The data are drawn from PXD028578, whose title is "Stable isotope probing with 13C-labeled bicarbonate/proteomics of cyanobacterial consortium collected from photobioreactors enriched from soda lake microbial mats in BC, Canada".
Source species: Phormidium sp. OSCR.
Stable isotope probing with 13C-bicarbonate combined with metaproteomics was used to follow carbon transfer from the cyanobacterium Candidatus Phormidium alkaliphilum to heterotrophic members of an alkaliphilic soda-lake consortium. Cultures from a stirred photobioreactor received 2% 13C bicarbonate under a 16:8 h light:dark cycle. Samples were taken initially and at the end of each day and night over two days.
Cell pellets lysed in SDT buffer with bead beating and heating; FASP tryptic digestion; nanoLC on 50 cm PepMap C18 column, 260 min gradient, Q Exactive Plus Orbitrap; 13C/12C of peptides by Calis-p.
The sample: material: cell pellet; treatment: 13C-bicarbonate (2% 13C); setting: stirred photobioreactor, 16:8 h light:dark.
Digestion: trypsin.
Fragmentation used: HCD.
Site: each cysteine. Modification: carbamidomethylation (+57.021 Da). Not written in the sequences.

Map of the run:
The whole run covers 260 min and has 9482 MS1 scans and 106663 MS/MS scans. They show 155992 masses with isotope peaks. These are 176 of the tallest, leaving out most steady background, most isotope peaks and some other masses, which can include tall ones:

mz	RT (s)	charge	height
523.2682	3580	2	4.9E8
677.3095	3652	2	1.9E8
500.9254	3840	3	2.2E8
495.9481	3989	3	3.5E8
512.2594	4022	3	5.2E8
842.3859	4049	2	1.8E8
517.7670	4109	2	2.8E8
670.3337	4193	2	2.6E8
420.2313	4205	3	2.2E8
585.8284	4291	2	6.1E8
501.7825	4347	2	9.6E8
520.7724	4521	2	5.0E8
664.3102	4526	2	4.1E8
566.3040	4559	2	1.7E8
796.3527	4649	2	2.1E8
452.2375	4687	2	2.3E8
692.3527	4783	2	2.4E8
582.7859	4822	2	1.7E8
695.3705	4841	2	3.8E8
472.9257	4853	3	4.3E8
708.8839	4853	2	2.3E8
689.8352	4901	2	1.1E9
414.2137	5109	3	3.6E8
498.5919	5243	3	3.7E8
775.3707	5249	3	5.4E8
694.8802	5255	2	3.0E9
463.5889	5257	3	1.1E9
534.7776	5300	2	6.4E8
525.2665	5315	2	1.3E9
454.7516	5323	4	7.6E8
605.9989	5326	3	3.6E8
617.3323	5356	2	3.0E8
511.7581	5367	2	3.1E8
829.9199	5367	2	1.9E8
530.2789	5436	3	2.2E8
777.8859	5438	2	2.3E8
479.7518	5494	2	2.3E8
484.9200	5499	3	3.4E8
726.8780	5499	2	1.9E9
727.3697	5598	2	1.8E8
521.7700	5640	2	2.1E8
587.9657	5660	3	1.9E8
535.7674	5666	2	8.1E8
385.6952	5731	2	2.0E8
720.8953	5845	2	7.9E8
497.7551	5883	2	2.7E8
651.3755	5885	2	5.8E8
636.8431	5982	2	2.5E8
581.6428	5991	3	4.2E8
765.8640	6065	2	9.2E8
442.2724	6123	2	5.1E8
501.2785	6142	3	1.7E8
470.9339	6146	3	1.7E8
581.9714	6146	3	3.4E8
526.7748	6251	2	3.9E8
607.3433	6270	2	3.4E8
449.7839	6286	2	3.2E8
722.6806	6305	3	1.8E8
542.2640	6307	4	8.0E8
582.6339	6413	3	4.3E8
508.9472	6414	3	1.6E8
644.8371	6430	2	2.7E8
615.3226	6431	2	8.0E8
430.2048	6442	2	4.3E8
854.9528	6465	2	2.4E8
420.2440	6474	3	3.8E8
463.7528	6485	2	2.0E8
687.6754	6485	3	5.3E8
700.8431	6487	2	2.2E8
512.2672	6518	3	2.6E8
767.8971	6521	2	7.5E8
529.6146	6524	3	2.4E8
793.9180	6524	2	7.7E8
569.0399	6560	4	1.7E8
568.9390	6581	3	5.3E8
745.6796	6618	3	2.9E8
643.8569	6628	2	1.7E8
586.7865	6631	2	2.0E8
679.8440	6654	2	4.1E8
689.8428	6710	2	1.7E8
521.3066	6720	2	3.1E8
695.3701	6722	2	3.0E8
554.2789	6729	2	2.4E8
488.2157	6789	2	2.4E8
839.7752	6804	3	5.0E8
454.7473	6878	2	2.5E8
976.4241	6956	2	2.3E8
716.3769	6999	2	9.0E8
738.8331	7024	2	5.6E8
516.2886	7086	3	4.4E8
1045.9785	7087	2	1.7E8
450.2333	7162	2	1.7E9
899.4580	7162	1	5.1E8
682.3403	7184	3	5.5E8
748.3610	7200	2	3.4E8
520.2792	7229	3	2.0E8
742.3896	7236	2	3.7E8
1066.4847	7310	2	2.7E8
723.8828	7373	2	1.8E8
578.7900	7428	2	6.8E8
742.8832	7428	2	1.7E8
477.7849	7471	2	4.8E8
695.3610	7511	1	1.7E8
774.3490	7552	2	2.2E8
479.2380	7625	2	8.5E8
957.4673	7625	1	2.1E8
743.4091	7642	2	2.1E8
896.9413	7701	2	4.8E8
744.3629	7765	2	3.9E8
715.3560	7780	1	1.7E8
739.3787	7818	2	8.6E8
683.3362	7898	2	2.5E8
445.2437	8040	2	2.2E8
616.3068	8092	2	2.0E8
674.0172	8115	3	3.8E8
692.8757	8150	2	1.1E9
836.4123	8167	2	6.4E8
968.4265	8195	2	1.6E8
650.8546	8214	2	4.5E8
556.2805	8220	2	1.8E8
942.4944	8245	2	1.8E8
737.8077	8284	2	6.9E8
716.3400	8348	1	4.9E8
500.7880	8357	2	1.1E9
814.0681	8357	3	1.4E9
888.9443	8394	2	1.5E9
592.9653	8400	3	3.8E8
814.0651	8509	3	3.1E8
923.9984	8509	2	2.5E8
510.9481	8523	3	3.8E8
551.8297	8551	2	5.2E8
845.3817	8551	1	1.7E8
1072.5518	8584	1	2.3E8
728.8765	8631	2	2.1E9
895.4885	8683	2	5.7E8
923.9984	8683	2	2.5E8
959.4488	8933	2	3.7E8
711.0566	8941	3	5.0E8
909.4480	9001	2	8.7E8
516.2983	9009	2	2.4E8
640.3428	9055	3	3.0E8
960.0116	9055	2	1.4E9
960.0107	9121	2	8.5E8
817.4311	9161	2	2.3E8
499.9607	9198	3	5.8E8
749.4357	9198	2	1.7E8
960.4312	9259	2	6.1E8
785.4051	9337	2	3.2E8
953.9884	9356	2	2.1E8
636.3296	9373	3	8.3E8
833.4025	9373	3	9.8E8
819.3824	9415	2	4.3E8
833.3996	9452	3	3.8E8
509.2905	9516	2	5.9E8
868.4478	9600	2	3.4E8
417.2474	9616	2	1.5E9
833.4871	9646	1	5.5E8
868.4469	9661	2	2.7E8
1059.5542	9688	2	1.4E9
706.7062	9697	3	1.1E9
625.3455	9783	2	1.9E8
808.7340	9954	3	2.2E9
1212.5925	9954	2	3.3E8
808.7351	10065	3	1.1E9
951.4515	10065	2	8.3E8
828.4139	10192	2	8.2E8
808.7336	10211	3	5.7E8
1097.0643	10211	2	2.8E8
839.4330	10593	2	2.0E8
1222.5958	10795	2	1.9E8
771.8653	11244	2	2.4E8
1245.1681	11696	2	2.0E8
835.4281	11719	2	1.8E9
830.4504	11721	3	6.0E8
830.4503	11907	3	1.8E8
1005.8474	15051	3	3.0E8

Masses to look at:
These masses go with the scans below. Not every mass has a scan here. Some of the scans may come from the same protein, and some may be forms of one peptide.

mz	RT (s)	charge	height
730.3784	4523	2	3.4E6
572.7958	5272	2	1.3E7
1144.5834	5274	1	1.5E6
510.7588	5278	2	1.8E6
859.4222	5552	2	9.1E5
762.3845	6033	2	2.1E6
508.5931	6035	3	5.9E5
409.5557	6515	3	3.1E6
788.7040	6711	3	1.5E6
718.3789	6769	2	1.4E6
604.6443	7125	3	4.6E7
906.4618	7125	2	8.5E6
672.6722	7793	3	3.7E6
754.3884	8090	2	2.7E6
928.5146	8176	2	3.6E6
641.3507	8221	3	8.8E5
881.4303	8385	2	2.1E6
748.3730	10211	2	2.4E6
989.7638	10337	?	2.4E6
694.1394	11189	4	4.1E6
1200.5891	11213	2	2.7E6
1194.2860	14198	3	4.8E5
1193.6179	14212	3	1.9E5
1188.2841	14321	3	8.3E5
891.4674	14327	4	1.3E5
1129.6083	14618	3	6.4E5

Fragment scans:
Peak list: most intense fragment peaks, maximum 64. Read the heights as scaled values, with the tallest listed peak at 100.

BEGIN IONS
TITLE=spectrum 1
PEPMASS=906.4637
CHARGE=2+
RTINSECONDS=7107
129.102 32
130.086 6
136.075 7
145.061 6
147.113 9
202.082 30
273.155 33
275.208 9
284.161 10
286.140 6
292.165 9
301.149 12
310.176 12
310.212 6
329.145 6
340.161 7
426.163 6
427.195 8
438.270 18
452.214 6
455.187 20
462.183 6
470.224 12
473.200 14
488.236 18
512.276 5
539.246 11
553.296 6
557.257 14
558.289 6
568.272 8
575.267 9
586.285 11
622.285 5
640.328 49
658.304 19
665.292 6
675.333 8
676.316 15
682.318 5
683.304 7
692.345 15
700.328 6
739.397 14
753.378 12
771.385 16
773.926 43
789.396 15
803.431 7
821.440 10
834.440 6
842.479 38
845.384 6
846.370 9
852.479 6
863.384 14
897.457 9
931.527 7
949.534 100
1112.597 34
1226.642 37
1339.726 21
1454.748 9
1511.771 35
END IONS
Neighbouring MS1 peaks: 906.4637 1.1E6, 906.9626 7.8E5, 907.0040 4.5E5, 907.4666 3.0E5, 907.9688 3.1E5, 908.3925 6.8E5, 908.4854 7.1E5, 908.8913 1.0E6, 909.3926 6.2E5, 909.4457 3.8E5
Matched peaks: 147.113 y1 +K; 275.208 y2 +K; 438.270 y3 +Y; 553.296 y4 +D; 640.328 y5 +S; 739.397 y6 +V; 852.479 y7 +L; 949.534 y8 +P; 1112.597 y9 +Y; 1226.642 y10 +N; 1339.726 y11 +L; 1454.748 y12 +D; 1511.771 y13 +G; 834.440 y15 2+ +GV; 145.061 b2 +SG; 202.082 b3 +G; 301.149 b4 +V; 473.200 b6 +GD; 586.285 b7 +L; 700.328 b8 +N; 863.384 b9 +Y; 129.102 y1-H2O; 130.086 y1-NH3; 931.527 y8-H2O; 340.161 b5-H2O; 455.187 b6-H2O; 568.272 b7-H2O; 682.318 b8-H2O; 683.304 b8-NH3; 845.384 b9-H2O; 846.370 b9-NH3; 273.155 a4; 558.289 a7; 897.457 parent-H2O 2+; 286.140 internal GDL; 292.165 internal YK; 310.212 internal PLV; 329.145 internal GVGD; 675.333 internal PLVSDY; 136.075 imm. Y
Leading candidate: SGGVGDLNYPLVSDYKK
Confidence: confident, 99%

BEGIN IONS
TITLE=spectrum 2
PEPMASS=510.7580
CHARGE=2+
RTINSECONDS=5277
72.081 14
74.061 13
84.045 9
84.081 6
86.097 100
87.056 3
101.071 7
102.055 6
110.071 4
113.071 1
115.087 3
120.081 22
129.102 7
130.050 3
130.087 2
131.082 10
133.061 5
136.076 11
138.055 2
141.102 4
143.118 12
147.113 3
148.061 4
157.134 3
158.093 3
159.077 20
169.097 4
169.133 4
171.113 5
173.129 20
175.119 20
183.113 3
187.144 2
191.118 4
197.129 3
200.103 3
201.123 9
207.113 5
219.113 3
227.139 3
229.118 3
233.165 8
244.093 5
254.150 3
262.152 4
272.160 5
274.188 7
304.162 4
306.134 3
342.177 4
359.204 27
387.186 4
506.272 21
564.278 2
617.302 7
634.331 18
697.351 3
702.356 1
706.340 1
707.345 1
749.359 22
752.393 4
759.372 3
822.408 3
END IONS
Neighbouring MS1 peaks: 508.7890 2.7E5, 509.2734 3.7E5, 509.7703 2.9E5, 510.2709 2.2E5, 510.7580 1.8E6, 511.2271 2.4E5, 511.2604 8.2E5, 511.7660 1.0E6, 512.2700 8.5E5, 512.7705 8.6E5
Matched peaks: 175.119 y1 +R; 262.152 y2 +S; 359.204 y3 +P; 506.272 y4 +F; 634.331 y5 +Q; 749.359 y6 +D; 159.077 b2 +TG; 272.160 b3 +L; 387.186 b4 +D; 759.372 b7 +QFP; 158.093 y1-NH3; 342.177 y3-NH3; 617.302 y5-NH3; 254.150 b3-H2O; 74.061 a1; 131.082 a2; 143.118 internal GL-CO; 171.113 internal GL; 201.123 internal LD-CO; 229.118 internal LD; 244.093 internal DQ; 84.045 imm. Q-NH3; 86.097 imm. L/I; 101.071 imm. Q; 120.081 imm. F
Leading candidate: TGLDQFPSR
Confidence: confident, 99%

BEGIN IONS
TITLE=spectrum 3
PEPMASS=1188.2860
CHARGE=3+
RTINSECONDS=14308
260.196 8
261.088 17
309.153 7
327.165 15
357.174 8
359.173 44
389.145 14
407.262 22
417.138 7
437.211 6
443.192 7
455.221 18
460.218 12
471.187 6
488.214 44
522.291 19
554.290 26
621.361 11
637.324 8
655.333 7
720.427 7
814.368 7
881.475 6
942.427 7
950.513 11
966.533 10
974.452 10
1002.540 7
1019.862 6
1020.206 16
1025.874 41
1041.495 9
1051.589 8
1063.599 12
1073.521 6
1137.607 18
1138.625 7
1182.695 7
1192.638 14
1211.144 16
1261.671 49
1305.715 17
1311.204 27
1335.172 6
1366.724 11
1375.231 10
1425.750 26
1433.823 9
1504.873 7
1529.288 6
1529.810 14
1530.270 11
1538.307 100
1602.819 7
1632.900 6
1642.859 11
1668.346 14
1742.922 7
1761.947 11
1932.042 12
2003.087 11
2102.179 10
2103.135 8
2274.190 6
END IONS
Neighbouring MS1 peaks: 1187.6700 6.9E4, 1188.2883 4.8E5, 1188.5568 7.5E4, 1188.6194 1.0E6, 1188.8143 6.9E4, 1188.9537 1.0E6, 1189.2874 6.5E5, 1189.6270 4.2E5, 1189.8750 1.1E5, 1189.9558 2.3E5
Matched peaks: 260.196 y2 +LK; 407.262 y3 +F; 522.291 y4 +D; 621.361 y5 +V; 720.427 y6 +V; 950.513 y8 +TE; 1063.599 y9 +L; 1192.638 y10 +E; 1305.715 y11 +L; 1433.823 y12 +K; 1504.873 y13 +A; 1632.900 y14 +Q; 1761.947 y15 +E; 881.475 y15 2+; 1932.042 y17 +GI; 966.533 y17 2+; 2003.087 y18 +A; 2102.179 y19 +V; 1051.589 y19 2+; 2274.190 y21 +GD; 1137.607 y21 2+; 1211.144 y22 2+ +F; 1261.671 y23 2+ +T; 1311.204 y24 2+ +V; 1375.231 y25 2+ +Q; 1425.750 y26 2+ +T; 1538.307 y28 2+ +PQ; 1602.819 y29 2+ +E; 1668.346 y30 2+ +M; 359.173 b3 +VQM; 488.214 b4 +E; 814.368 b7 +PQT; 942.427 b8 +Q; 1041.495 b9 +V; 1366.724 y25-NH3 2+; 1529.288 y28-H2O 2+; 1529.810 y28-NH3 2+; 471.187 b4-NH3; 460.218 a4; 261.088 internal ME; 309.153 internal PQT-H2O; 327.165 internal PQT; 389.145 internal QME; 455.221 internal PQTQ; 554.290 internal PQTQV; 655.333 internal PQTQVT
Leading candidate: VQMEPQTQVTFGDVAGIEQAKLELTEVVDFLK
Confidence: confident, 99%

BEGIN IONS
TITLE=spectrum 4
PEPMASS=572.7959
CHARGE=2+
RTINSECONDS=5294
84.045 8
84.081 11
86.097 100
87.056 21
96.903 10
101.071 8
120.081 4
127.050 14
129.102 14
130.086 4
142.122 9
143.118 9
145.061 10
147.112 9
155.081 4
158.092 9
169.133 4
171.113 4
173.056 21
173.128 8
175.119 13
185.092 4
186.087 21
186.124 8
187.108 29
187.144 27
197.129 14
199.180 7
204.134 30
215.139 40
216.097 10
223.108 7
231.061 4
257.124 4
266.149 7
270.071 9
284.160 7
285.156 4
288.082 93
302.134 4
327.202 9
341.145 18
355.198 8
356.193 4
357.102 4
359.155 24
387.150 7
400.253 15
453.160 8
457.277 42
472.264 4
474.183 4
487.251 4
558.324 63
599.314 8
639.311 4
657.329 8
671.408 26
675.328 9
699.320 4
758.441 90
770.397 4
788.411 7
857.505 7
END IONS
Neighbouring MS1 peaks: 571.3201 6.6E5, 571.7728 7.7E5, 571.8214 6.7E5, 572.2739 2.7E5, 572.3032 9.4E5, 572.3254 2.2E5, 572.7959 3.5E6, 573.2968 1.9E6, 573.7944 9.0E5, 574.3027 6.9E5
Matched peaks: 147.112 y1 +K; 204.134 y2 +G; 400.253 y4 +PV; 457.277 y5 +G; 558.324 y6 +T; 671.408 y7 +I; 758.441 y8 +S; 857.505 y9 +V; 173.056 b2 +GD; 288.082 b3 +D; 387.150 b4 +V; 474.183 b5 +S; 129.102 y1-H2O; 130.086 y1-NH3; 186.124 y2-H2O; 187.108 y2-NH3; 327.202 y7-H2O 2+; 270.071 b3-H2O; 145.061 a2; 359.155 a4; 155.081 internal GP; 169.133 internal PV-CO; 187.144 internal IT-CO; 197.129 internal PV; 215.139 internal IT; 231.061 internal DD; 302.134 internal DVS; 355.198 internal TGPV; 84.081 imm. K-NH3; 86.097 imm. L/I
Leading candidate: GDDVSITGPVGK
Confidence: confident, 99%

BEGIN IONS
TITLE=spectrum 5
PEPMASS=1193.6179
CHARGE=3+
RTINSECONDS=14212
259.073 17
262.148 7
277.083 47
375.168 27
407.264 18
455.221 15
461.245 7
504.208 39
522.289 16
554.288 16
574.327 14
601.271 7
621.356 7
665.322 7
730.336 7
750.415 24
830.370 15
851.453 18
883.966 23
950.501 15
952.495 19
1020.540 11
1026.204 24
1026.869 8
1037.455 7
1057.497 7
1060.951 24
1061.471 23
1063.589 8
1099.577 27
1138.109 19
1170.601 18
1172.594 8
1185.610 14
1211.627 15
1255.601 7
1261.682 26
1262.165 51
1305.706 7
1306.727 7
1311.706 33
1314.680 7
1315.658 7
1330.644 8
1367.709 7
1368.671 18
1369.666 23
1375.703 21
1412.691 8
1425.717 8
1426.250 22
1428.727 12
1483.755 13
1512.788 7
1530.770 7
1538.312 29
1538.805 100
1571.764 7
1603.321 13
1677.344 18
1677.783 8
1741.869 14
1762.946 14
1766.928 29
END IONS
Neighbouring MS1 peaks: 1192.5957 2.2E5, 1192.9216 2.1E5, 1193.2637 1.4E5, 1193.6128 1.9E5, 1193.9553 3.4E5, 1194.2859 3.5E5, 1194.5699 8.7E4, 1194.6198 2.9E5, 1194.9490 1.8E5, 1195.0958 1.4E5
Relative to scan 3, this peptide measures about 16.00 Da heavier. The peaks in common include scan 3's y3, y4, y5, y8, y9, y11, y23 2+ and y28 2+. Moved by the same mass: that scan's b3 to 375.168, b4 to 504.208, b7 to 830.370, b9 to 1057.497.
Matched peaks: 407.264 y3 +FLK; 522.289 y4 +D; 621.356 y5 +V; 950.501 y8 +TEV; 1063.589 y9 +L; 1305.706 y11 +LE; 1261.682 y23 2+; 1538.312 y28 2+; 375.168 b3 +VQM[Oxidation]; 504.208 b4 +E; 601.271 b5 +P; 830.370 b7 +QT; 1057.497 b9 +QV; 665.322 b6-CH4SO; 1538.805 y28 2+ 13C
Leading candidate: VQM[Oxidation]EPQTQVTFGDVAGIEQAKLELTEVVDFLK
Confidence: fairly confident, 90%

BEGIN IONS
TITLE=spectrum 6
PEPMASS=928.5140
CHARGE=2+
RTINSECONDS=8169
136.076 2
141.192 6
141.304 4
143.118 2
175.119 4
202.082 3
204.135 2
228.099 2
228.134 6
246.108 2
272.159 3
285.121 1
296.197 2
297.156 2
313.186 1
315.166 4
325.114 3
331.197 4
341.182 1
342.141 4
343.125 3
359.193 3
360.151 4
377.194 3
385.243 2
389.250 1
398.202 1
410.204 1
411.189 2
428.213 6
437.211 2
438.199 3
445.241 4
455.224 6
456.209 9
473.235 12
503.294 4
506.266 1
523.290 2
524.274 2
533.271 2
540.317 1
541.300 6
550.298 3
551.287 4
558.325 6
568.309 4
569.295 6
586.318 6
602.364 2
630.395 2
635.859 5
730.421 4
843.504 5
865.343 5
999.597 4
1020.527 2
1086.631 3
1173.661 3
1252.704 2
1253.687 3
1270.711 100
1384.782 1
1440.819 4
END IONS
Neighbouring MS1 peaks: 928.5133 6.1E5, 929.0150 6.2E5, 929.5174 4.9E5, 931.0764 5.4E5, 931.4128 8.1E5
Matched peaks: 175.119 y1 +R; 389.250 y3 +TI; 503.294 y4 +N; 602.364 y5 +V; 730.421 y6 +Q; 843.504 y7 +I; 999.597 y9 +GV; 1086.631 y10 +S; 1173.661 y11 +S; 1270.711 y12 +P; 635.859 y12 2+; 1440.819 y14 +GI; 228.134 b2 +IN; 315.166 b3 +S; 473.235 b5 +TG; 586.318 b6 +I; 1252.704 y12-H2O; 1253.687 y12-NH3; 297.156 b3-H2O; 398.202 b4-H2O; 455.224 b5-H2O; 456.209 b5-NH3; 568.309 b6-H2O; 569.295 b6-NH3; 445.241 a5; 558.325 a6; 202.082 internal NS; 228.099 internal STG-H2O; 246.108 internal STG; 272.159 internal TGI; 359.193 internal STGI; 360.151 internal NSTG; 428.213 internal PSSGV; 541.300 internal PSSGVI
Leading candidate: INSTGIPSSGVIQVNTIR
Confidence: confident, 99%

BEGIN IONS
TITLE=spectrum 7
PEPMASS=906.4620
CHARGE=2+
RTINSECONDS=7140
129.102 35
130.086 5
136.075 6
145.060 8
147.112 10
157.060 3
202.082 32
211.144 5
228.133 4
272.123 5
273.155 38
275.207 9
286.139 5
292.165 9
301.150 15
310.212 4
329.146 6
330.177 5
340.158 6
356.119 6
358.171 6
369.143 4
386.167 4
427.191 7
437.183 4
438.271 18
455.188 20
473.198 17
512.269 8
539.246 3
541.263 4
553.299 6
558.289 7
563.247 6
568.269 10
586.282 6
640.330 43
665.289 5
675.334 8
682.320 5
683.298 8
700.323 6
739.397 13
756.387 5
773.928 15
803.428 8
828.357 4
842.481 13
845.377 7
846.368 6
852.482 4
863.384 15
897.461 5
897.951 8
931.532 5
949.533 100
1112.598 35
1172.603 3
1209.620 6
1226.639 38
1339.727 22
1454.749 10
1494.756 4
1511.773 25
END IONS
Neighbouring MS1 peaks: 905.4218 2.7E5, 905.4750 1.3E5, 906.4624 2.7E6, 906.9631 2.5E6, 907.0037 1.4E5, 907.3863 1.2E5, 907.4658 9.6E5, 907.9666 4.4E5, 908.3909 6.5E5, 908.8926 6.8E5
The same precursor as scan 1. Shared peaks include scan 1's y6, y7, y8, y9, y10, y11, y12 and y13.
Matched peaks: 147.112 y1 +K; 275.207 y2 +K; 438.271 y3 +Y; 553.299 y4 +D; 640.330 y5 +S; 739.397 y6 +V; 852.482 y7 +L; 949.533 y8 +P; 1112.598 y9 +Y; 1226.639 y10 +N; 1339.727 y11 +L; 1454.749 y12 +D; 1511.773 y13 +G; 756.387 y13 2+; 145.060 b2 +SG; 202.082 b3 +G; 301.150 b4 +V; 358.171 b5 +G; 473.198 b6 +D; 586.282 b7 +L; 700.323 b8 +N; 863.384 b9 +Y; 129.102 y1-H2O; 130.086 y1-NH3; 1209.620 y10-NH3; 1494.756 y13-NH3; 340.158 b5-H2O; 455.188 b6-H2O; 568.269 b7-H2O; 682.320 b8-H2O; 683.298 b8-NH3; 845.377 b9-H2O; 846.368 b9-NH3; 273.155 a4; 330.177 a5; 558.289 a7; 897.461 parent-H2O 2+; 897.951 parent-NH3 2+; 211.144 internal PL; 228.133 internal LN; 272.123 internal VGD; 286.139 internal GDL; 292.165 internal YK; 310.212 internal PLV; 329.146 internal GVGD; 512.269 internal PLVSD; 675.334 internal PLVSDY; 136.075 imm. Y
Leading candidate: SGGVGDLNYPLVSDYKK
Confidence: confident, 99%

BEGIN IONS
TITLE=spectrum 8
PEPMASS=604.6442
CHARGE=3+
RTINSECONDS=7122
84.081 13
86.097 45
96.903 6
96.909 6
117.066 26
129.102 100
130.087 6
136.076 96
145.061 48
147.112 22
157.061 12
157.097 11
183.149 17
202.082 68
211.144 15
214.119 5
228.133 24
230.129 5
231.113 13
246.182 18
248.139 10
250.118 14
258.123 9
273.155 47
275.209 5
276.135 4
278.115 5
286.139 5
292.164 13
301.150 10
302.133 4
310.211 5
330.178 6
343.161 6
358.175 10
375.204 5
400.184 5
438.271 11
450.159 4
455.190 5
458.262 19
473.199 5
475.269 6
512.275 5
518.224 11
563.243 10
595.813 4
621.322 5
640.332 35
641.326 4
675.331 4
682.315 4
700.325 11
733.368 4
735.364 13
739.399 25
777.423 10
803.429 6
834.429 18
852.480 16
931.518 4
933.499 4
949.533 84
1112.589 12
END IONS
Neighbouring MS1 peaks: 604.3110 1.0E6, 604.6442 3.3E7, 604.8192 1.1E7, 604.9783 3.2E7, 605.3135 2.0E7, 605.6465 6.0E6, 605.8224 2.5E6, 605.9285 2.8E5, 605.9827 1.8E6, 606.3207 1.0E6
Same neutral mass as scan 7, in a different charge state and at about the same time. Recurring here: that scan's y1, y2, y3, y5, y6, y7, y8 and y9.
Matched peaks: 147.112 y1 +K; 275.209 y2 +K; 438.271 y3 +Y; 640.332 y5 +SD; 739.399 y6 +V; 852.480 y7 +L; 949.533 y8 +P; 475.269 y8 2+; 1112.589 y9 +Y; 834.429 y15 2+; 145.061 b2 +SG; 202.082 b3 +G; 301.150 b4 +V; 358.175 b5 +G; 473.199 b6 +D; 700.325 b8 +LN; 129.102 y1-H2O; 130.087 y1-NH3; 931.518 y8-H2O; 455.190 b6-H2O; 682.315 b8-H2O; 117.066 a2; 273.155 a4; 330.178 a5; 157.097 internal GV; 183.149 internal PL-CO; 211.144 internal PL; 214.119 internal GGV; 228.133 internal LN; 250.118 internal NY-CO; 278.115 internal NY; 286.139 internal GDL; 292.164 internal YK; 302.133 internal VSD; 310.211 internal PLV; 343.161 internal DLN; 400.184 internal GDLN; 512.275 internal PLVSD; 675.331 internal PLVSDY; 84.081 imm. K-NH3; 86.097 imm. L/I; 136.076 imm. Y
Leading candidate: SGGVGDLNYPLVSDYKK
Confidence: confident, 99%

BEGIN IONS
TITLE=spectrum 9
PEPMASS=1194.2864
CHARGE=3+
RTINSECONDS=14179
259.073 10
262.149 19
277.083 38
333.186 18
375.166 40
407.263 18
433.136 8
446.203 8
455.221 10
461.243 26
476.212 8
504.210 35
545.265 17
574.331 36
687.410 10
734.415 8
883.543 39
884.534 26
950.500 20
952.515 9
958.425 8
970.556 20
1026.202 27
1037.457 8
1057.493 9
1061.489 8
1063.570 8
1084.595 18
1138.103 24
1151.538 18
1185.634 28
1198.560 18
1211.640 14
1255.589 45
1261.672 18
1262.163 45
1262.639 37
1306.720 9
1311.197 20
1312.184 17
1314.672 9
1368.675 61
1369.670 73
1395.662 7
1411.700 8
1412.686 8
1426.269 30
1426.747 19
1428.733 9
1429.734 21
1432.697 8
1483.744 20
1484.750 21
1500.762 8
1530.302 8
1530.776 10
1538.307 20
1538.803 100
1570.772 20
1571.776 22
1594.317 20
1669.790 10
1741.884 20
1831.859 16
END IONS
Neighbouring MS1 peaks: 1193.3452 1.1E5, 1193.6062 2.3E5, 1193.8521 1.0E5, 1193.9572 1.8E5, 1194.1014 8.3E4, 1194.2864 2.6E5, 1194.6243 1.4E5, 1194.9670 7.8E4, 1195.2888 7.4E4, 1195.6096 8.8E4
Matched peaks: 407.263 y3 +FLK; 1261.672 y23 2+; 1311.197 y24 2+ +V; 1538.307 y28 2+; 375.166 b3 +VQM[Oxidation]; 504.210 b4 +E; 958.425 b8; 1057.493 b9 +V; 1594.317 y29-NH3 2+; 476.212 a4; 1262.163 y23 2+ 13C; 1538.803 y28 2+ 13C
Leading candidate: VQM[Oxidation]EPQTQVTFGDVAGIEQAKLELTEVVDFLK picked at isotope +2
Confidence: tentative, 50%
Close rivals: VQM[Oxidation]EPQTQVTFGDVAGIEQ[Deamidated]AKLELTEVVDFLK picked at isotope +1 (doubtful, 10%)
Either deamidation, or the instrument picked a heavier isotope.

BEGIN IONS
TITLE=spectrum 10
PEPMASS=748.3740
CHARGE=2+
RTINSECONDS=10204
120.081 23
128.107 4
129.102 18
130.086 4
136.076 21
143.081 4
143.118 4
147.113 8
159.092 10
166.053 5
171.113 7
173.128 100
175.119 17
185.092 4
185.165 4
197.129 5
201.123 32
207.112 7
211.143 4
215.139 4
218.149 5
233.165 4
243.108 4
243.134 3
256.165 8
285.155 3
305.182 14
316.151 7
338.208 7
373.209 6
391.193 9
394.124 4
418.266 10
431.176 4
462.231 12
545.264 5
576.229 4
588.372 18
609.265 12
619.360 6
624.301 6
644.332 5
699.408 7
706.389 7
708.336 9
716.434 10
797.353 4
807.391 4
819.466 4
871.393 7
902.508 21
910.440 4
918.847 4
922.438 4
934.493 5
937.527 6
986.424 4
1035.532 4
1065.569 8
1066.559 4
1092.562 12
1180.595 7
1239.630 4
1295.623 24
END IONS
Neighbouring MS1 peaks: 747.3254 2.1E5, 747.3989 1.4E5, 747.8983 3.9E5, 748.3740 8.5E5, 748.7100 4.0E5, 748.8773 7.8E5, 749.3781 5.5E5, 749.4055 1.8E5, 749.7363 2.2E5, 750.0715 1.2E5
Matched peaks: 147.113 y1 +K; 218.149 y2 +A; 305.182 y3 +S; 418.266 y4 +L; 588.372 y6 +GL; 716.434 y7 +Q; 902.508 y8 +W; 1065.569 y9 +Y; 1180.595 y10 +D; 1295.623 y11 +D; 201.123 b2 +TV; 316.151 b3 +D; 431.176 b4 +D; 129.102 y1-H2O; 130.086 y1-NH3; 699.408 y7-NH3; 576.229 b5-H2O; 173.128 a2; 143.118 internal GL-CO; 171.113 internal GL; 394.124 internal DDY; 136.076 imm. Y; 159.092 imm. W
Leading candidate: TVDDYWQGLLSAK
Confidence: confident, 99%

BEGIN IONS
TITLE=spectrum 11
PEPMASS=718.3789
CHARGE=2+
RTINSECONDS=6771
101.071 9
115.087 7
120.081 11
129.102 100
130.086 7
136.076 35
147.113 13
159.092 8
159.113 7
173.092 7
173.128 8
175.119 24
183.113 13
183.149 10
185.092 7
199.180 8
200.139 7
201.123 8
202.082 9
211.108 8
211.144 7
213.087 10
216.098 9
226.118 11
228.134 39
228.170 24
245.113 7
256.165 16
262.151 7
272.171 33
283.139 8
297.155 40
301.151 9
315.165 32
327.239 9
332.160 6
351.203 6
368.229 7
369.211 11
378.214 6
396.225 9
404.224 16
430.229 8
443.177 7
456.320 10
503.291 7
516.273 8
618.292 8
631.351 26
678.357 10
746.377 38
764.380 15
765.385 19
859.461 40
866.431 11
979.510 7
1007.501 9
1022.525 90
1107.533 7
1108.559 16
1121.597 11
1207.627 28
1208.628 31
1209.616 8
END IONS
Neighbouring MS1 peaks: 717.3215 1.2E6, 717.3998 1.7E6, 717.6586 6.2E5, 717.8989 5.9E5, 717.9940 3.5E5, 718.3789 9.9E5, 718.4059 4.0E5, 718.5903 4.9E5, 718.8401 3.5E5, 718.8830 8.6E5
Matched peaks: 175.119 y1 +R; 404.224 y3 +TQ; 503.291 y4 +V; 631.351 y5 +Q; 746.377 y6 +D; 859.461 y7 +L; 1022.525 y8 +Y; 1121.597 y9 +V; 1208.628 y10 +S; 228.134 b2 +LN; 315.165 b3 +S; 211.108 b2-NH3; 297.155 b3-H2O; 396.225 b4-H2O; 200.139 a2; 173.128 internal VT-CO; 183.113 internal VT-H2O; 201.123 internal VT; 202.082 internal NS; 283.139 internal NSV-H2O; 301.151 internal NSV; 101.071 imm. Q; 136.076 imm. Y
Leading candidate: LNSVYLDQVTQR
Confidence: confident, 99%

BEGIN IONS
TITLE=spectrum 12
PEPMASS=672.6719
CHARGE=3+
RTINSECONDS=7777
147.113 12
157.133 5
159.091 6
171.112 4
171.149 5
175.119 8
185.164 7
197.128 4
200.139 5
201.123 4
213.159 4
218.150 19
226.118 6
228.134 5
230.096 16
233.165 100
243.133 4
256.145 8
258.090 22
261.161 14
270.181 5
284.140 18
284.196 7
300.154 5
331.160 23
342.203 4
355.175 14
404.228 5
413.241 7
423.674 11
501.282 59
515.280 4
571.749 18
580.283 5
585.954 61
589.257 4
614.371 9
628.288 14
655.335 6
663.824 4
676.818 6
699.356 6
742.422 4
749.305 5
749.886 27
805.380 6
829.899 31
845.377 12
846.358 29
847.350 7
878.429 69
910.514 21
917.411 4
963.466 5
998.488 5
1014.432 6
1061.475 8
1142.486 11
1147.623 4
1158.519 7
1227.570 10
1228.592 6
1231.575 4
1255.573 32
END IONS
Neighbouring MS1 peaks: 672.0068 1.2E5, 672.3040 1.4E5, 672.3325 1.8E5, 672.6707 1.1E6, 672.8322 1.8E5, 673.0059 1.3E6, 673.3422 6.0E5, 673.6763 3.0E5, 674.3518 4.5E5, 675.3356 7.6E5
Matched peaks: 147.113 y1 +K; 218.150 y2 +A; 404.228 y3 +W; 501.282 y4 +P; 614.371 y5 +L; 742.422 y6 +Q; 910.514 y8 +PA; 699.356 y12 2+; 749.886 y13 2+ +T; 829.899 y14 2+ +C; 878.429 y15 2+ +P; 585.954 y15 3+; 261.161 b2 +FI; 200.139 y2-H2O; 201.123 y2-NH3; 233.165 a2; 230.096 internal PC-CO; 256.145 internal PW-CO; 258.090 internal PC; 284.140 internal PW; 355.175 internal PWA; 159.091 imm. W
Leading candidate: FIPCTSERDPAQLPWAK
Confidence: confident, 99%

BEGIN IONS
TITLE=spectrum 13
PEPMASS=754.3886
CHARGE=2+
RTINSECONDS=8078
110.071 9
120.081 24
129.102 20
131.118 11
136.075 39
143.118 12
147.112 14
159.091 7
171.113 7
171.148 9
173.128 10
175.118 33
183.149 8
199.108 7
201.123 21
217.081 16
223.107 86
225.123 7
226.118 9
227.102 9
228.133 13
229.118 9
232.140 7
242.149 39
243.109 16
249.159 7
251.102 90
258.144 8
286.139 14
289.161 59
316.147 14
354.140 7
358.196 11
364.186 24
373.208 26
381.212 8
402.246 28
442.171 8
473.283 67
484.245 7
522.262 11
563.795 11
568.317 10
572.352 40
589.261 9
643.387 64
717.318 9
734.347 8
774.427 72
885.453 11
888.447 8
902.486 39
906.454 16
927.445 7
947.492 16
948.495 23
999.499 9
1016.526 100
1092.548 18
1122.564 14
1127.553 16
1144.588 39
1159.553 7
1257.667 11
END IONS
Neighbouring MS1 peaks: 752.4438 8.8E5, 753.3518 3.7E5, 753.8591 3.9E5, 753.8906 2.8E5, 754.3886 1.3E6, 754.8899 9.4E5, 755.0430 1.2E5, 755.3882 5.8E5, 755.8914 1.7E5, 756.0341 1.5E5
Matched peaks: 175.118 y1 +R; 232.140 y2 +G; 289.161 y3 +G; 402.246 y4 +L; 473.283 y5 +A; 572.352 y6 +V; 643.387 y7 +A; 774.427 y8 +M; 902.486 y9 +Q; 1016.526 y10 +N; 1144.588 y11 +Q; 1257.667 y12 +L; 251.102 b2 +SY; 364.186 b3 +L; 734.347 b6 +QNQ; 885.453 y9-NH3; 999.499 y10-NH3; 1127.553 y11-NH3; 589.261 b5-NH3; 717.318 b6-NH3; 223.107 a2; 143.118 internal AV-CO; 171.113 internal AV; 228.133 internal LGG; 242.149 internal LQ; 243.109 internal QN; 136.075 imm. Y
Leading candidate: SYLQNQMAVALGGR
Confidence: confident, 99%

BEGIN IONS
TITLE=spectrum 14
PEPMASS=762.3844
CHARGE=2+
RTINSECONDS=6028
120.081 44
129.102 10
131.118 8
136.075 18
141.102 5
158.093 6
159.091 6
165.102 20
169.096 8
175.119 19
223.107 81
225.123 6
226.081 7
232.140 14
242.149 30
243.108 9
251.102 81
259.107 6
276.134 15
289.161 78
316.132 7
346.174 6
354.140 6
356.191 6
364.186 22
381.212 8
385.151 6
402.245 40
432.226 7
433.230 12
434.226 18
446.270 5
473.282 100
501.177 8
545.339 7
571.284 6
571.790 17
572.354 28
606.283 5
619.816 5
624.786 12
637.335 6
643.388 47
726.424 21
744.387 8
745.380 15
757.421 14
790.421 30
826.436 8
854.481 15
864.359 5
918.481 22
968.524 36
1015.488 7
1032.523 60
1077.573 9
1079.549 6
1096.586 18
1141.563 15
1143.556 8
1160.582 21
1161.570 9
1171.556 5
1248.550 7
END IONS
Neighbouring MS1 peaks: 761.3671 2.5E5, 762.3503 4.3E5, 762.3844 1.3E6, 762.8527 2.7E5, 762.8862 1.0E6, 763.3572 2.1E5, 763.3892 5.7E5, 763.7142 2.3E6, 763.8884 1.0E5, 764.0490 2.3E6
Against scan 13, this peptide measures about 15.99 Da heavier. Shared peaks include scan 13's b3, y1, y2, y3, y4, y5, y6 and y7. Moved by the same mass: that scan's y8 to 790.421, y9 to 918.481, y10 to 1032.523, y11 to 1160.582.
Matched peaks: 175.119 y1 +R; 232.140 y2 +G; 289.161 y3 +G; 402.245 y4 +L; 473.282 y5 +A; 572.354 y6 +V; 643.388 y7 +A; 790.421 y8 +M[Oxidation]; 918.481 y9 +Q; 1032.523 y10 +N; 1160.582 y11 +Q; 637.335 y12 2+ +L; 251.102 b2 +SY; 364.186 b3 +L; 606.283 b5 +QN; 158.093 y1-NH3; 726.424 y8-CH4SO; 854.481 y9-CH4SO; 968.524 y10-CH4SO; 1015.488 y10-NH3; 1096.586 y11-CH4SO; 1143.556 y11-NH3; 346.174 b3-H2O; 864.359 b7-NH3; 223.107 a2; 242.149 internal LQ; 243.108 internal QN; 356.191 internal LQN; 136.075 imm. Y
Leading candidate: SYLQNQM[Oxidation]AVALGGR
Confidence: confident, 99%

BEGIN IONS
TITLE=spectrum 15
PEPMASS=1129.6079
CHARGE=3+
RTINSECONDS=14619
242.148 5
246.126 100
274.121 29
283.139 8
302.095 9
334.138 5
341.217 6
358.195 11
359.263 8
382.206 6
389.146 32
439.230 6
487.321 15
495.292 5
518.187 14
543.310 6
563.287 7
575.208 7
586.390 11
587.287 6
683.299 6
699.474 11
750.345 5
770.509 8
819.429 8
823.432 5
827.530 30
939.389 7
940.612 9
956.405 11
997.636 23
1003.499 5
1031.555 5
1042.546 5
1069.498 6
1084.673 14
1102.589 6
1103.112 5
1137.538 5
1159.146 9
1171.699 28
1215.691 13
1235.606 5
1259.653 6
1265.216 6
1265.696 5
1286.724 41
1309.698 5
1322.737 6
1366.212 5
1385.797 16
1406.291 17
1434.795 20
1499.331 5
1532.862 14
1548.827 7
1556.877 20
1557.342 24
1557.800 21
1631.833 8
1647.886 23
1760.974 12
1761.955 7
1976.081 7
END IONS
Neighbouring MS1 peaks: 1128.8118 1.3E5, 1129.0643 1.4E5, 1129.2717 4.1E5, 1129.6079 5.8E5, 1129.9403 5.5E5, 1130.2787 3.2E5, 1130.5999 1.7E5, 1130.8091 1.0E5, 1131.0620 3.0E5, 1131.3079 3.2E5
Matched peaks: 359.263 y3 +LVK; 487.321 y4 +Q; 586.390 y5 +V; 699.474 y6 +L; 770.509 y7 +A; 827.530 y8 +G; 940.612 y9 +L; 997.636 y10 +G; 1084.673 y11 +S; 1171.699 y12 +S; 1286.724 y13 +D; 1385.797 y14 +V; 1532.862 y15 +F; 1647.886 y16 +D; 1760.974 y17 +I; 1976.081 y19 +SK; 1159.146 y22 2+ +LDL; 1215.691 y23 2+ +I; 1265.216 y24 2+ +V; 1406.291 y27 2+ +PAN; 1434.795 y28 2+ +G; 1499.331 y29 2+ +E; 274.121 b2 +CI; 389.146 b3 +D; 518.187 b4 +E; 575.208 b5 +G; 956.405 b9; 1069.498 b10 +I; 939.389 b9-NH3; 246.126 a2; 242.148 internal QL; 283.139 internal PAN; 302.095 internal DEG; 341.217 internal LVQ; 382.206 internal PANV; 495.292 internal PANVI
Leading candidate: CIDEGPANVILDLSKIDFVDSSGLGALVQLVK picked at isotope +1
Confidence: confident, 99%

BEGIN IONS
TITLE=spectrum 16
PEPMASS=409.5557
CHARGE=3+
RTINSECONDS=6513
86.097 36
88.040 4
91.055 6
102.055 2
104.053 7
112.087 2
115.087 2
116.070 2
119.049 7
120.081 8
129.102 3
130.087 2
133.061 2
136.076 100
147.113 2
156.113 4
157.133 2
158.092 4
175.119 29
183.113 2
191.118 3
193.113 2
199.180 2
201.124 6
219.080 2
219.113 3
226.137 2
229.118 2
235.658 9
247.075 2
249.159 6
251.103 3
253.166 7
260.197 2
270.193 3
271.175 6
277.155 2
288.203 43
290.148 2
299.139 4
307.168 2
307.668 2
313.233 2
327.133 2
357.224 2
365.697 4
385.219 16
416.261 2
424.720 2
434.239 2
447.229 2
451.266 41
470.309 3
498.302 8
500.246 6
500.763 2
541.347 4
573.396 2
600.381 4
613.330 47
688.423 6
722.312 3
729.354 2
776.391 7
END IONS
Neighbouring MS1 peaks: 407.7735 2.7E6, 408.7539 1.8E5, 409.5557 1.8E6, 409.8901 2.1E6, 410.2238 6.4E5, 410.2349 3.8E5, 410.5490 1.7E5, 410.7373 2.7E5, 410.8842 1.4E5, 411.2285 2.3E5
Matched peaks: 175.119 y1 +R; 288.203 y2 +L; 451.266 y3 +Y; 226.137 y3 2+; 307.668 y4 2+ +Y; 729.354 y5 +D; 270.193 b2 +IR; 385.219 b3 +D; 193.113 b3 2+; 498.302 b4 +L; 613.330 b5 +D; 307.168 b5 2+; 776.391 b6 +Y; 158.092 y1-NH3; 271.175 y2-NH3; 434.239 y3-NH3; 253.166 b2-NH3; 357.224 a3; 470.309 a4; 201.124 internal DL-CO; 229.118 internal DL; 249.159 internal YL-CO; 277.155 internal YL; 299.139 internal YY-CO; 327.133 internal YY; 500.246 internal RDLD; 86.097 imm. L/I; 88.040 imm. D; 112.087 imm. R-NH3; 136.076 imm. Y
Leading candidate: IRDLDYYLR
Confidence: tentative, 50%
Close rivals: LRDLDYYLR (tentative, 50%)
Mass alone cannot separate the I and L versions.

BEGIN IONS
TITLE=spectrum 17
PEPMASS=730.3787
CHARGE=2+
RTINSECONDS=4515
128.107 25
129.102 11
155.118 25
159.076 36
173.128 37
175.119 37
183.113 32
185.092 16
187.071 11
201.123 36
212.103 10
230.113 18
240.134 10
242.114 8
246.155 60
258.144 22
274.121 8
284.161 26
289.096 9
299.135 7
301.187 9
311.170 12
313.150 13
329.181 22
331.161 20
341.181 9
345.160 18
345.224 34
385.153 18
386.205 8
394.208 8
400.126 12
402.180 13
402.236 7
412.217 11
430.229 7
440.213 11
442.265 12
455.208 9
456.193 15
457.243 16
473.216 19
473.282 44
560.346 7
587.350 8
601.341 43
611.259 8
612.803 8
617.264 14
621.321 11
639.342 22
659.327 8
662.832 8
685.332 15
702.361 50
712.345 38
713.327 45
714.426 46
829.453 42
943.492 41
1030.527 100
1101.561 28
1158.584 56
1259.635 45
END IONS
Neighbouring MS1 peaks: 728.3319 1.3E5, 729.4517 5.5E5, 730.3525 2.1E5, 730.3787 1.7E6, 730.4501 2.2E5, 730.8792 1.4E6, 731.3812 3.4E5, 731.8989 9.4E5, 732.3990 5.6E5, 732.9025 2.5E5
Matched peaks: 175.119 y1 +R; 246.155 y2 +A; 345.224 y3 +V; 473.282 y4 +Q; 601.341 y5 +Q; 714.426 y6 +L; 829.453 y7 +D; 943.492 y8 +N; 1030.527 y9 +S; 1101.561 y10 +A; 1158.584 y11 +G; 1259.635 y12 +T; 201.123 b2 +VT; 430.229 b5 +TGA; 183.113 b2-H2O; 284.161 b3-H2O; 341.181 b4-H2O; 412.217 b5-H2O; 173.128 a2; 402.236 a5; 159.076 internal TG; 212.103 internal TGA-H2O; 230.113 internal TGA; 331.161 internal TTGA
Leading candidate: VTTGASNDLQQVAR
Confidence: confident, 99%

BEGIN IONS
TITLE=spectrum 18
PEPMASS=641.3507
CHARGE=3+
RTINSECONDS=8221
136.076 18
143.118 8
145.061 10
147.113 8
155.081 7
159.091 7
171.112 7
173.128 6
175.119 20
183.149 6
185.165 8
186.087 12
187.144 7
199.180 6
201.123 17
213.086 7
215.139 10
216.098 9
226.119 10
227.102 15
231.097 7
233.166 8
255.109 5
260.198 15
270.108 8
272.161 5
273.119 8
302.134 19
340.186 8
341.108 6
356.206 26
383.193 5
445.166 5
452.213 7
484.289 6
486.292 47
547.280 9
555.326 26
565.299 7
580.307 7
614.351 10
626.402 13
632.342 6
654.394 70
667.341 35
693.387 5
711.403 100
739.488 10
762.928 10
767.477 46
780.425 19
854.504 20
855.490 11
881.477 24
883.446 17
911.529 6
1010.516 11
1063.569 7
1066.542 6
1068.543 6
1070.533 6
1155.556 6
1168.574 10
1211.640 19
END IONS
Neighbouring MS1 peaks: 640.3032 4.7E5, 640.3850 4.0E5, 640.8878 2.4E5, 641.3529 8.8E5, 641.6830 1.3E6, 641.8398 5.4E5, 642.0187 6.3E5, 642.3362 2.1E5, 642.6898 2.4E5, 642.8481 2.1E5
Matched peaks: 147.113 y1 +K; 260.198 y2 +L; 486.292 y4 +PE; 614.351 y6 +GA; 711.403 y7 +P; 356.206 y7 2+; 883.446 y9 +GD; 1155.556 y12 +SGQ; 484.289 b4; 555.326 b5 +A; 654.394 b6 +V; 767.477 b7 +L; 854.504 b8 +S; 911.529 b9 +G; 1211.640 b12 +QGD; 693.387 y7-H2O; 255.109 b2-NH3; 626.402 a6; 739.488 a7; 143.118 internal VA-CO; 145.061 internal SG; 155.081 internal PG; 171.112 internal VA; 173.128 internal LS-CO; 186.087 internal GQ; 201.123 internal LS; 213.086 internal DP; 226.119 internal PGA; 227.102 internal PE; 270.108 internal GDP; 273.119 internal SGQ; 340.186 internal PEL; 452.213 internal PGAPE; 565.299 internal PGAPEL
Leading candidate: DRLVAVLSGQGDPGAPELK
Confidence: confident, 99%

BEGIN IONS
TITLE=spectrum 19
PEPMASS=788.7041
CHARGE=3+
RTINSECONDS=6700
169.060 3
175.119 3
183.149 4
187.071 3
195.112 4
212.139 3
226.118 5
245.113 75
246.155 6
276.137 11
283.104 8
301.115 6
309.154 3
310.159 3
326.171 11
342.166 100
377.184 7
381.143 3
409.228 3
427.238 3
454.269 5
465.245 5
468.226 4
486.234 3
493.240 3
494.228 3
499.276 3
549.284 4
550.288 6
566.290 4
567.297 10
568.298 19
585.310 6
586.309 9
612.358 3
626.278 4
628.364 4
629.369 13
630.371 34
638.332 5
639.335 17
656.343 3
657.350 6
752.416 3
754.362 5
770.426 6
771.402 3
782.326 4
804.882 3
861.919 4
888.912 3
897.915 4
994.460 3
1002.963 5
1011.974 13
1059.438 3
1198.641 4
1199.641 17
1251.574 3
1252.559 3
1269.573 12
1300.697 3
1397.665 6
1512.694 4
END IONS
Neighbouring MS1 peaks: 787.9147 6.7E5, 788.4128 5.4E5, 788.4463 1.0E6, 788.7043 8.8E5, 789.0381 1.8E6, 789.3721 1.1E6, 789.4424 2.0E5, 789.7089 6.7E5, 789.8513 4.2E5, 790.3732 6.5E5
Matched peaks: 245.113 y2 +PE; 342.166 y3 +P; 187.071 b2 +EG; 301.115 b3 +N; 626.278 b6 +PID; 804.882 b14 2+; 897.915 b16 2+ +GE; 1011.974 b18 2+ +LD; 169.060 b2-H2O; 283.104 b3-H2O; 381.143 b4-NH3; 493.240 b5-H2O; 494.228 b5-NH3; 888.912 b16-H2O 2+; 1002.963 b18-H2O 2+; 195.112 internal PP; 326.171 internal PID; 454.269 internal PIDK
Leading candidate: EGNPIDKPIYNHETGELDPPE
Confidence: fairly confident, 90%

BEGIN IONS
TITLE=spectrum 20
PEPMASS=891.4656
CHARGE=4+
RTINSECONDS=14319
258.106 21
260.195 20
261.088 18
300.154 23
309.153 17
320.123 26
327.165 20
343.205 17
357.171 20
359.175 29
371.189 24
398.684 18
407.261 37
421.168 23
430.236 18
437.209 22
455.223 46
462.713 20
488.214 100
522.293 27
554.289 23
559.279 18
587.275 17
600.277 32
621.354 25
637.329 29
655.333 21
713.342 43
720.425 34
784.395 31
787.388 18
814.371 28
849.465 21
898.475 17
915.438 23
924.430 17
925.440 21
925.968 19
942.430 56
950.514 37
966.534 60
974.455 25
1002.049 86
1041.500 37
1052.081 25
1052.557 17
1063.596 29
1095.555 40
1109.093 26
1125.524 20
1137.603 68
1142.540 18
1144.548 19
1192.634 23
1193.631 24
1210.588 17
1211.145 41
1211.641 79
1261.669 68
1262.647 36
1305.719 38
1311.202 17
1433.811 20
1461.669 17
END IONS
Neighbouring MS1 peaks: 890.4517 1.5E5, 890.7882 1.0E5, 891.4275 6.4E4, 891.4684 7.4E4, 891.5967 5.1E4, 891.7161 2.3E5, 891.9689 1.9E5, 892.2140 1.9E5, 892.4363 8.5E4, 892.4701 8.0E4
The same neutral mass as scan 3, at another charge and at about the same time. The peaks in common include scan 3's y10, y11, y12, y17 2+, y21 2+, y22 2+, y23 2+ and y24 2+.
Matched peaks: 260.195 y2 +LK; 407.261 y3 +F; 522.293 y4 +D; 621.354 y5 +V; 720.425 y6 +V; 849.465 y7 +E; 950.514 y8 +T; 1063.596 y9 +L; 1192.634 y10 +E; 1305.719 y11 +L; 1433.811 y12 +K; 966.534 y17 2+; 1002.049 y18 2+ +A; 1109.093 y20 2+ +DV; 1137.603 y21 2+ +G; 1211.145 y22 2+ +F; 1261.669 y23 2+ +T; 1311.202 y24 2+ +V; 359.175 b3 +VQM; 488.214 b4 +E; 814.371 b7 +PQT; 942.430 b8 +Q; 1041.500 b9 +V; 1142.540 b10 +T; 1461.669 b13 +FGD; 924.430 b8-H2O; 1125.524 b10-NH3; 258.106 internal EQ; 261.088 internal ME; 300.154 internal GIE; 309.153 internal PQT-H2O; 320.123 internal FGD; 327.165 internal PQT; 371.189 internal IEQ; 421.168 internal TFGD; 455.223 internal PQTQ; 554.289 internal PQTQV; 655.333 internal PQTQVT; 1193.631 y10 13C; 1211.641 y22 2+ 13C
Leading candidate: VQMEPQTQVTFGDVAGIEQAKLELTEVVDFLK
Confidence: confident, 99%

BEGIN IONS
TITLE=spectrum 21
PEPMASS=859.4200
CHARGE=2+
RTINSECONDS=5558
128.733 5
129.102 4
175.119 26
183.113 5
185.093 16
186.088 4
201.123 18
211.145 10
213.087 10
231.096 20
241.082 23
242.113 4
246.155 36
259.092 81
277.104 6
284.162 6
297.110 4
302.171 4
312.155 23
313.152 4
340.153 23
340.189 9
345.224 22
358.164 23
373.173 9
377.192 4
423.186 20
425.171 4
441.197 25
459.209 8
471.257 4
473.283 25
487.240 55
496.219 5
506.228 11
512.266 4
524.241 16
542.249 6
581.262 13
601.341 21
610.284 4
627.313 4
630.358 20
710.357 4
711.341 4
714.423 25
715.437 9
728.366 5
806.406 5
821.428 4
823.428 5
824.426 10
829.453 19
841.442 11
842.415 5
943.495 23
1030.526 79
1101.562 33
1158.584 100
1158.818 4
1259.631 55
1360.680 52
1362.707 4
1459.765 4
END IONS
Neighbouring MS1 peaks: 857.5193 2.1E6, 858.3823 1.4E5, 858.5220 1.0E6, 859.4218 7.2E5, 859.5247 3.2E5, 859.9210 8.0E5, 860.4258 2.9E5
Relative to scan 17, the neutral mass is about 258.08 Da heavier. The peaks in common include that scan's y5, y6, y7, y8, y9, y10, y11 and y12. Moved by the same mass: that scan's b2 to 459.209 (b4 here).
Matched peaks: 175.119 y1 +R; 246.155 y2 +A; 345.224 y3 +V; 473.283 y4 +Q; 601.341 y5 +Q; 714.423 y6 +L; 829.453 y7 +D; 943.495 y8 +N; 1030.526 y9 +S; 1101.562 y10 +A; 1158.584 y11 +G; 1259.631 y12 +T; 1360.680 y13 +T; 259.092 b2 +EE; 358.164 b3 +V; 459.209 b4 +T; 241.082 b2-H2O; 340.153 b3-H2O; 441.197 b4-H2O; 542.249 b5-H2O; 231.096 a2; 183.113 internal VT-H2O; 201.123 internal VT; 284.162 internal VTT-H2O; 302.171 internal VTT
Leading candidate: EEVTTGASNDLQQVAR
Confidence: confident, 99%

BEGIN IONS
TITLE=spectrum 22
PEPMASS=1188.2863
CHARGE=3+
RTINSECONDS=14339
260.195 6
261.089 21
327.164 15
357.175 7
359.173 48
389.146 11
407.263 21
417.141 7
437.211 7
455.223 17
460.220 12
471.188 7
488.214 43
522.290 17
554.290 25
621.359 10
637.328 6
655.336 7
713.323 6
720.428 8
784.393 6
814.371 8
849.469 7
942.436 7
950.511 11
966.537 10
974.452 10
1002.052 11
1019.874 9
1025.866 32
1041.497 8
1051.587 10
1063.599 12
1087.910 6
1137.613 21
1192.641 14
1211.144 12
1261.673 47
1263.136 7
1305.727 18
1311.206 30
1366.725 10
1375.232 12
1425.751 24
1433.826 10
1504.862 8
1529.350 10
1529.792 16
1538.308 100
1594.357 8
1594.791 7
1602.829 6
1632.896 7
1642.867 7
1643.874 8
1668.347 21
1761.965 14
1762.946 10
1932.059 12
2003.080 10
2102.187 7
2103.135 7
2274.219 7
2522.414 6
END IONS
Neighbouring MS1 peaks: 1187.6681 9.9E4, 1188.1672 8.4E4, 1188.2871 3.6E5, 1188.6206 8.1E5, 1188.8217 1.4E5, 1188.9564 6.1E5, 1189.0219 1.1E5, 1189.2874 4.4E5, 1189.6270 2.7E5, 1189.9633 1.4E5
Same precursor as scan 3. The peaks in common include that scan's y22 2+, y23 2+, y24 2+, y25 2+, y26 2+, y28 2+, y29 2+ and y30 2+.
Matched peaks: 260.195 y2 +LK; 407.263 y3 +F; 522.290 y4 +D; 621.359 y5 +V; 720.428 y6 +V; 849.469 y7 +E; 950.511 y8 +T; 1063.599 y9 +L; 1192.641 y10 +E; 1305.727 y11 +L; 1433.826 y12 +K; 1504.862 y13 +A; 1632.896 y14 +Q; 1761.965 y15 +E; 1932.059 y17 +GI; 966.537 y17 2+; 2003.080 y18 +A; 1002.052 y18 2+; 2102.187 y19 +V; 1051.587 y19 2+; 2274.219 y21 +GD; 1137.613 y21 2+; 1211.144 y22 2+ +F; 1261.673 y23 2+ +T; 1311.206 y24 2+ +V; 1375.232 y25 2+ +Q; 1425.751 y26 2+ +T; 1538.308 y28 2+ +PQ; 1602.829 y29 2+ +E; 1668.347 y30 2+ +M; 359.173 b3 +VQM; 488.214 b4 +E; 713.323 b6 +PQ; 814.371 b7 +T; 942.436 b8 +Q; 1041.497 b9 +V; 1366.725 y25-NH3 2+; 1529.792 y28-NH3 2+; 471.188 b4-NH3; 460.220 a4; 261.089 internal ME; 327.164 internal PQT; 389.146 internal QME; 455.223 internal PQTQ; 554.290 internal PQTQV; 655.336 internal PQTQVT
Leading candidate: VQMEPQTQVTFGDVAGIEQAKLELTEVVDFLK
Confidence: confident, 99%

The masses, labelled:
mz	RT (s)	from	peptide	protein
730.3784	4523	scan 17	VTTGASNDLQQVAR	ftsH
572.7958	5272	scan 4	GDDVSITGPVGK	-
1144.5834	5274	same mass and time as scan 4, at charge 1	GDDVSITGPVGK	-
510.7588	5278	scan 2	TGLDQFPSR	-
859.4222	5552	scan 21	EEVTTGASNDLQQVAR	ftsH
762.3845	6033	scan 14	SYLQNQM[Oxidation]AVALGGR	ftsH
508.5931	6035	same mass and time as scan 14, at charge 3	SYLQNQM[Oxidation]AVALGGR	ftsH
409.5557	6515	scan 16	IRDLDYYLR (I or L uncertain)	-
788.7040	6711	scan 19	EGNPIDKPIYNHETGELDPPE	-
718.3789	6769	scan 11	LNSVYLDQVTQR	-
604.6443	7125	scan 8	SGGVGDLNYPLVSDYKK	-
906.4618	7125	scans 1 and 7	SGGVGDLNYPLVSDYKK	-
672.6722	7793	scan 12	FIPCTSERDPAQLPWAK	-
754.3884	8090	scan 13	SYLQNQMAVALGGR	ftsH
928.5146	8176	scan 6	INSTGIPSSGVIQVNTIR	-
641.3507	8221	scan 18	DRLVAVLSGQGDPGAPELK	-
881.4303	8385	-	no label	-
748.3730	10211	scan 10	TVDDYWQGLLSAK	-
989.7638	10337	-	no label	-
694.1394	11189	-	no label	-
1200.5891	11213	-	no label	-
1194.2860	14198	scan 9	VQM[Oxidation]EPQTQVTFGDVAGIEQAKLELTEVVDFLK picked at isotope +2 (uncertain)	ftsH, if the peptide is right
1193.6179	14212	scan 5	VQM[Oxidation]EPQTQVTFGDVAGIEQAKLELTEVVDFLK	ftsH
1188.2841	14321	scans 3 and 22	VQMEPQTQVTFGDVAGIEQAKLELTEVVDFLK	ftsH
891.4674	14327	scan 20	VQMEPQTQVTFGDVAGIEQAKLELTEVVDFLK	ftsH
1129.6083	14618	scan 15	CIDEGPANVILDLSKIDFVDSSGLGALVQLVK picked at isotope +1	-

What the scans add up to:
- Scans 3, 5, 13, 14, 17, 20, 21 and 22: 4 peptides of ATP-dependent zinc metalloprotease FtsH (ftsH, A0A1U7J0D0, Phormidium tenue). These scans cover residues 147-178, 469-482 and 492-507 of its 613 residues. Scan 9 may belong here too.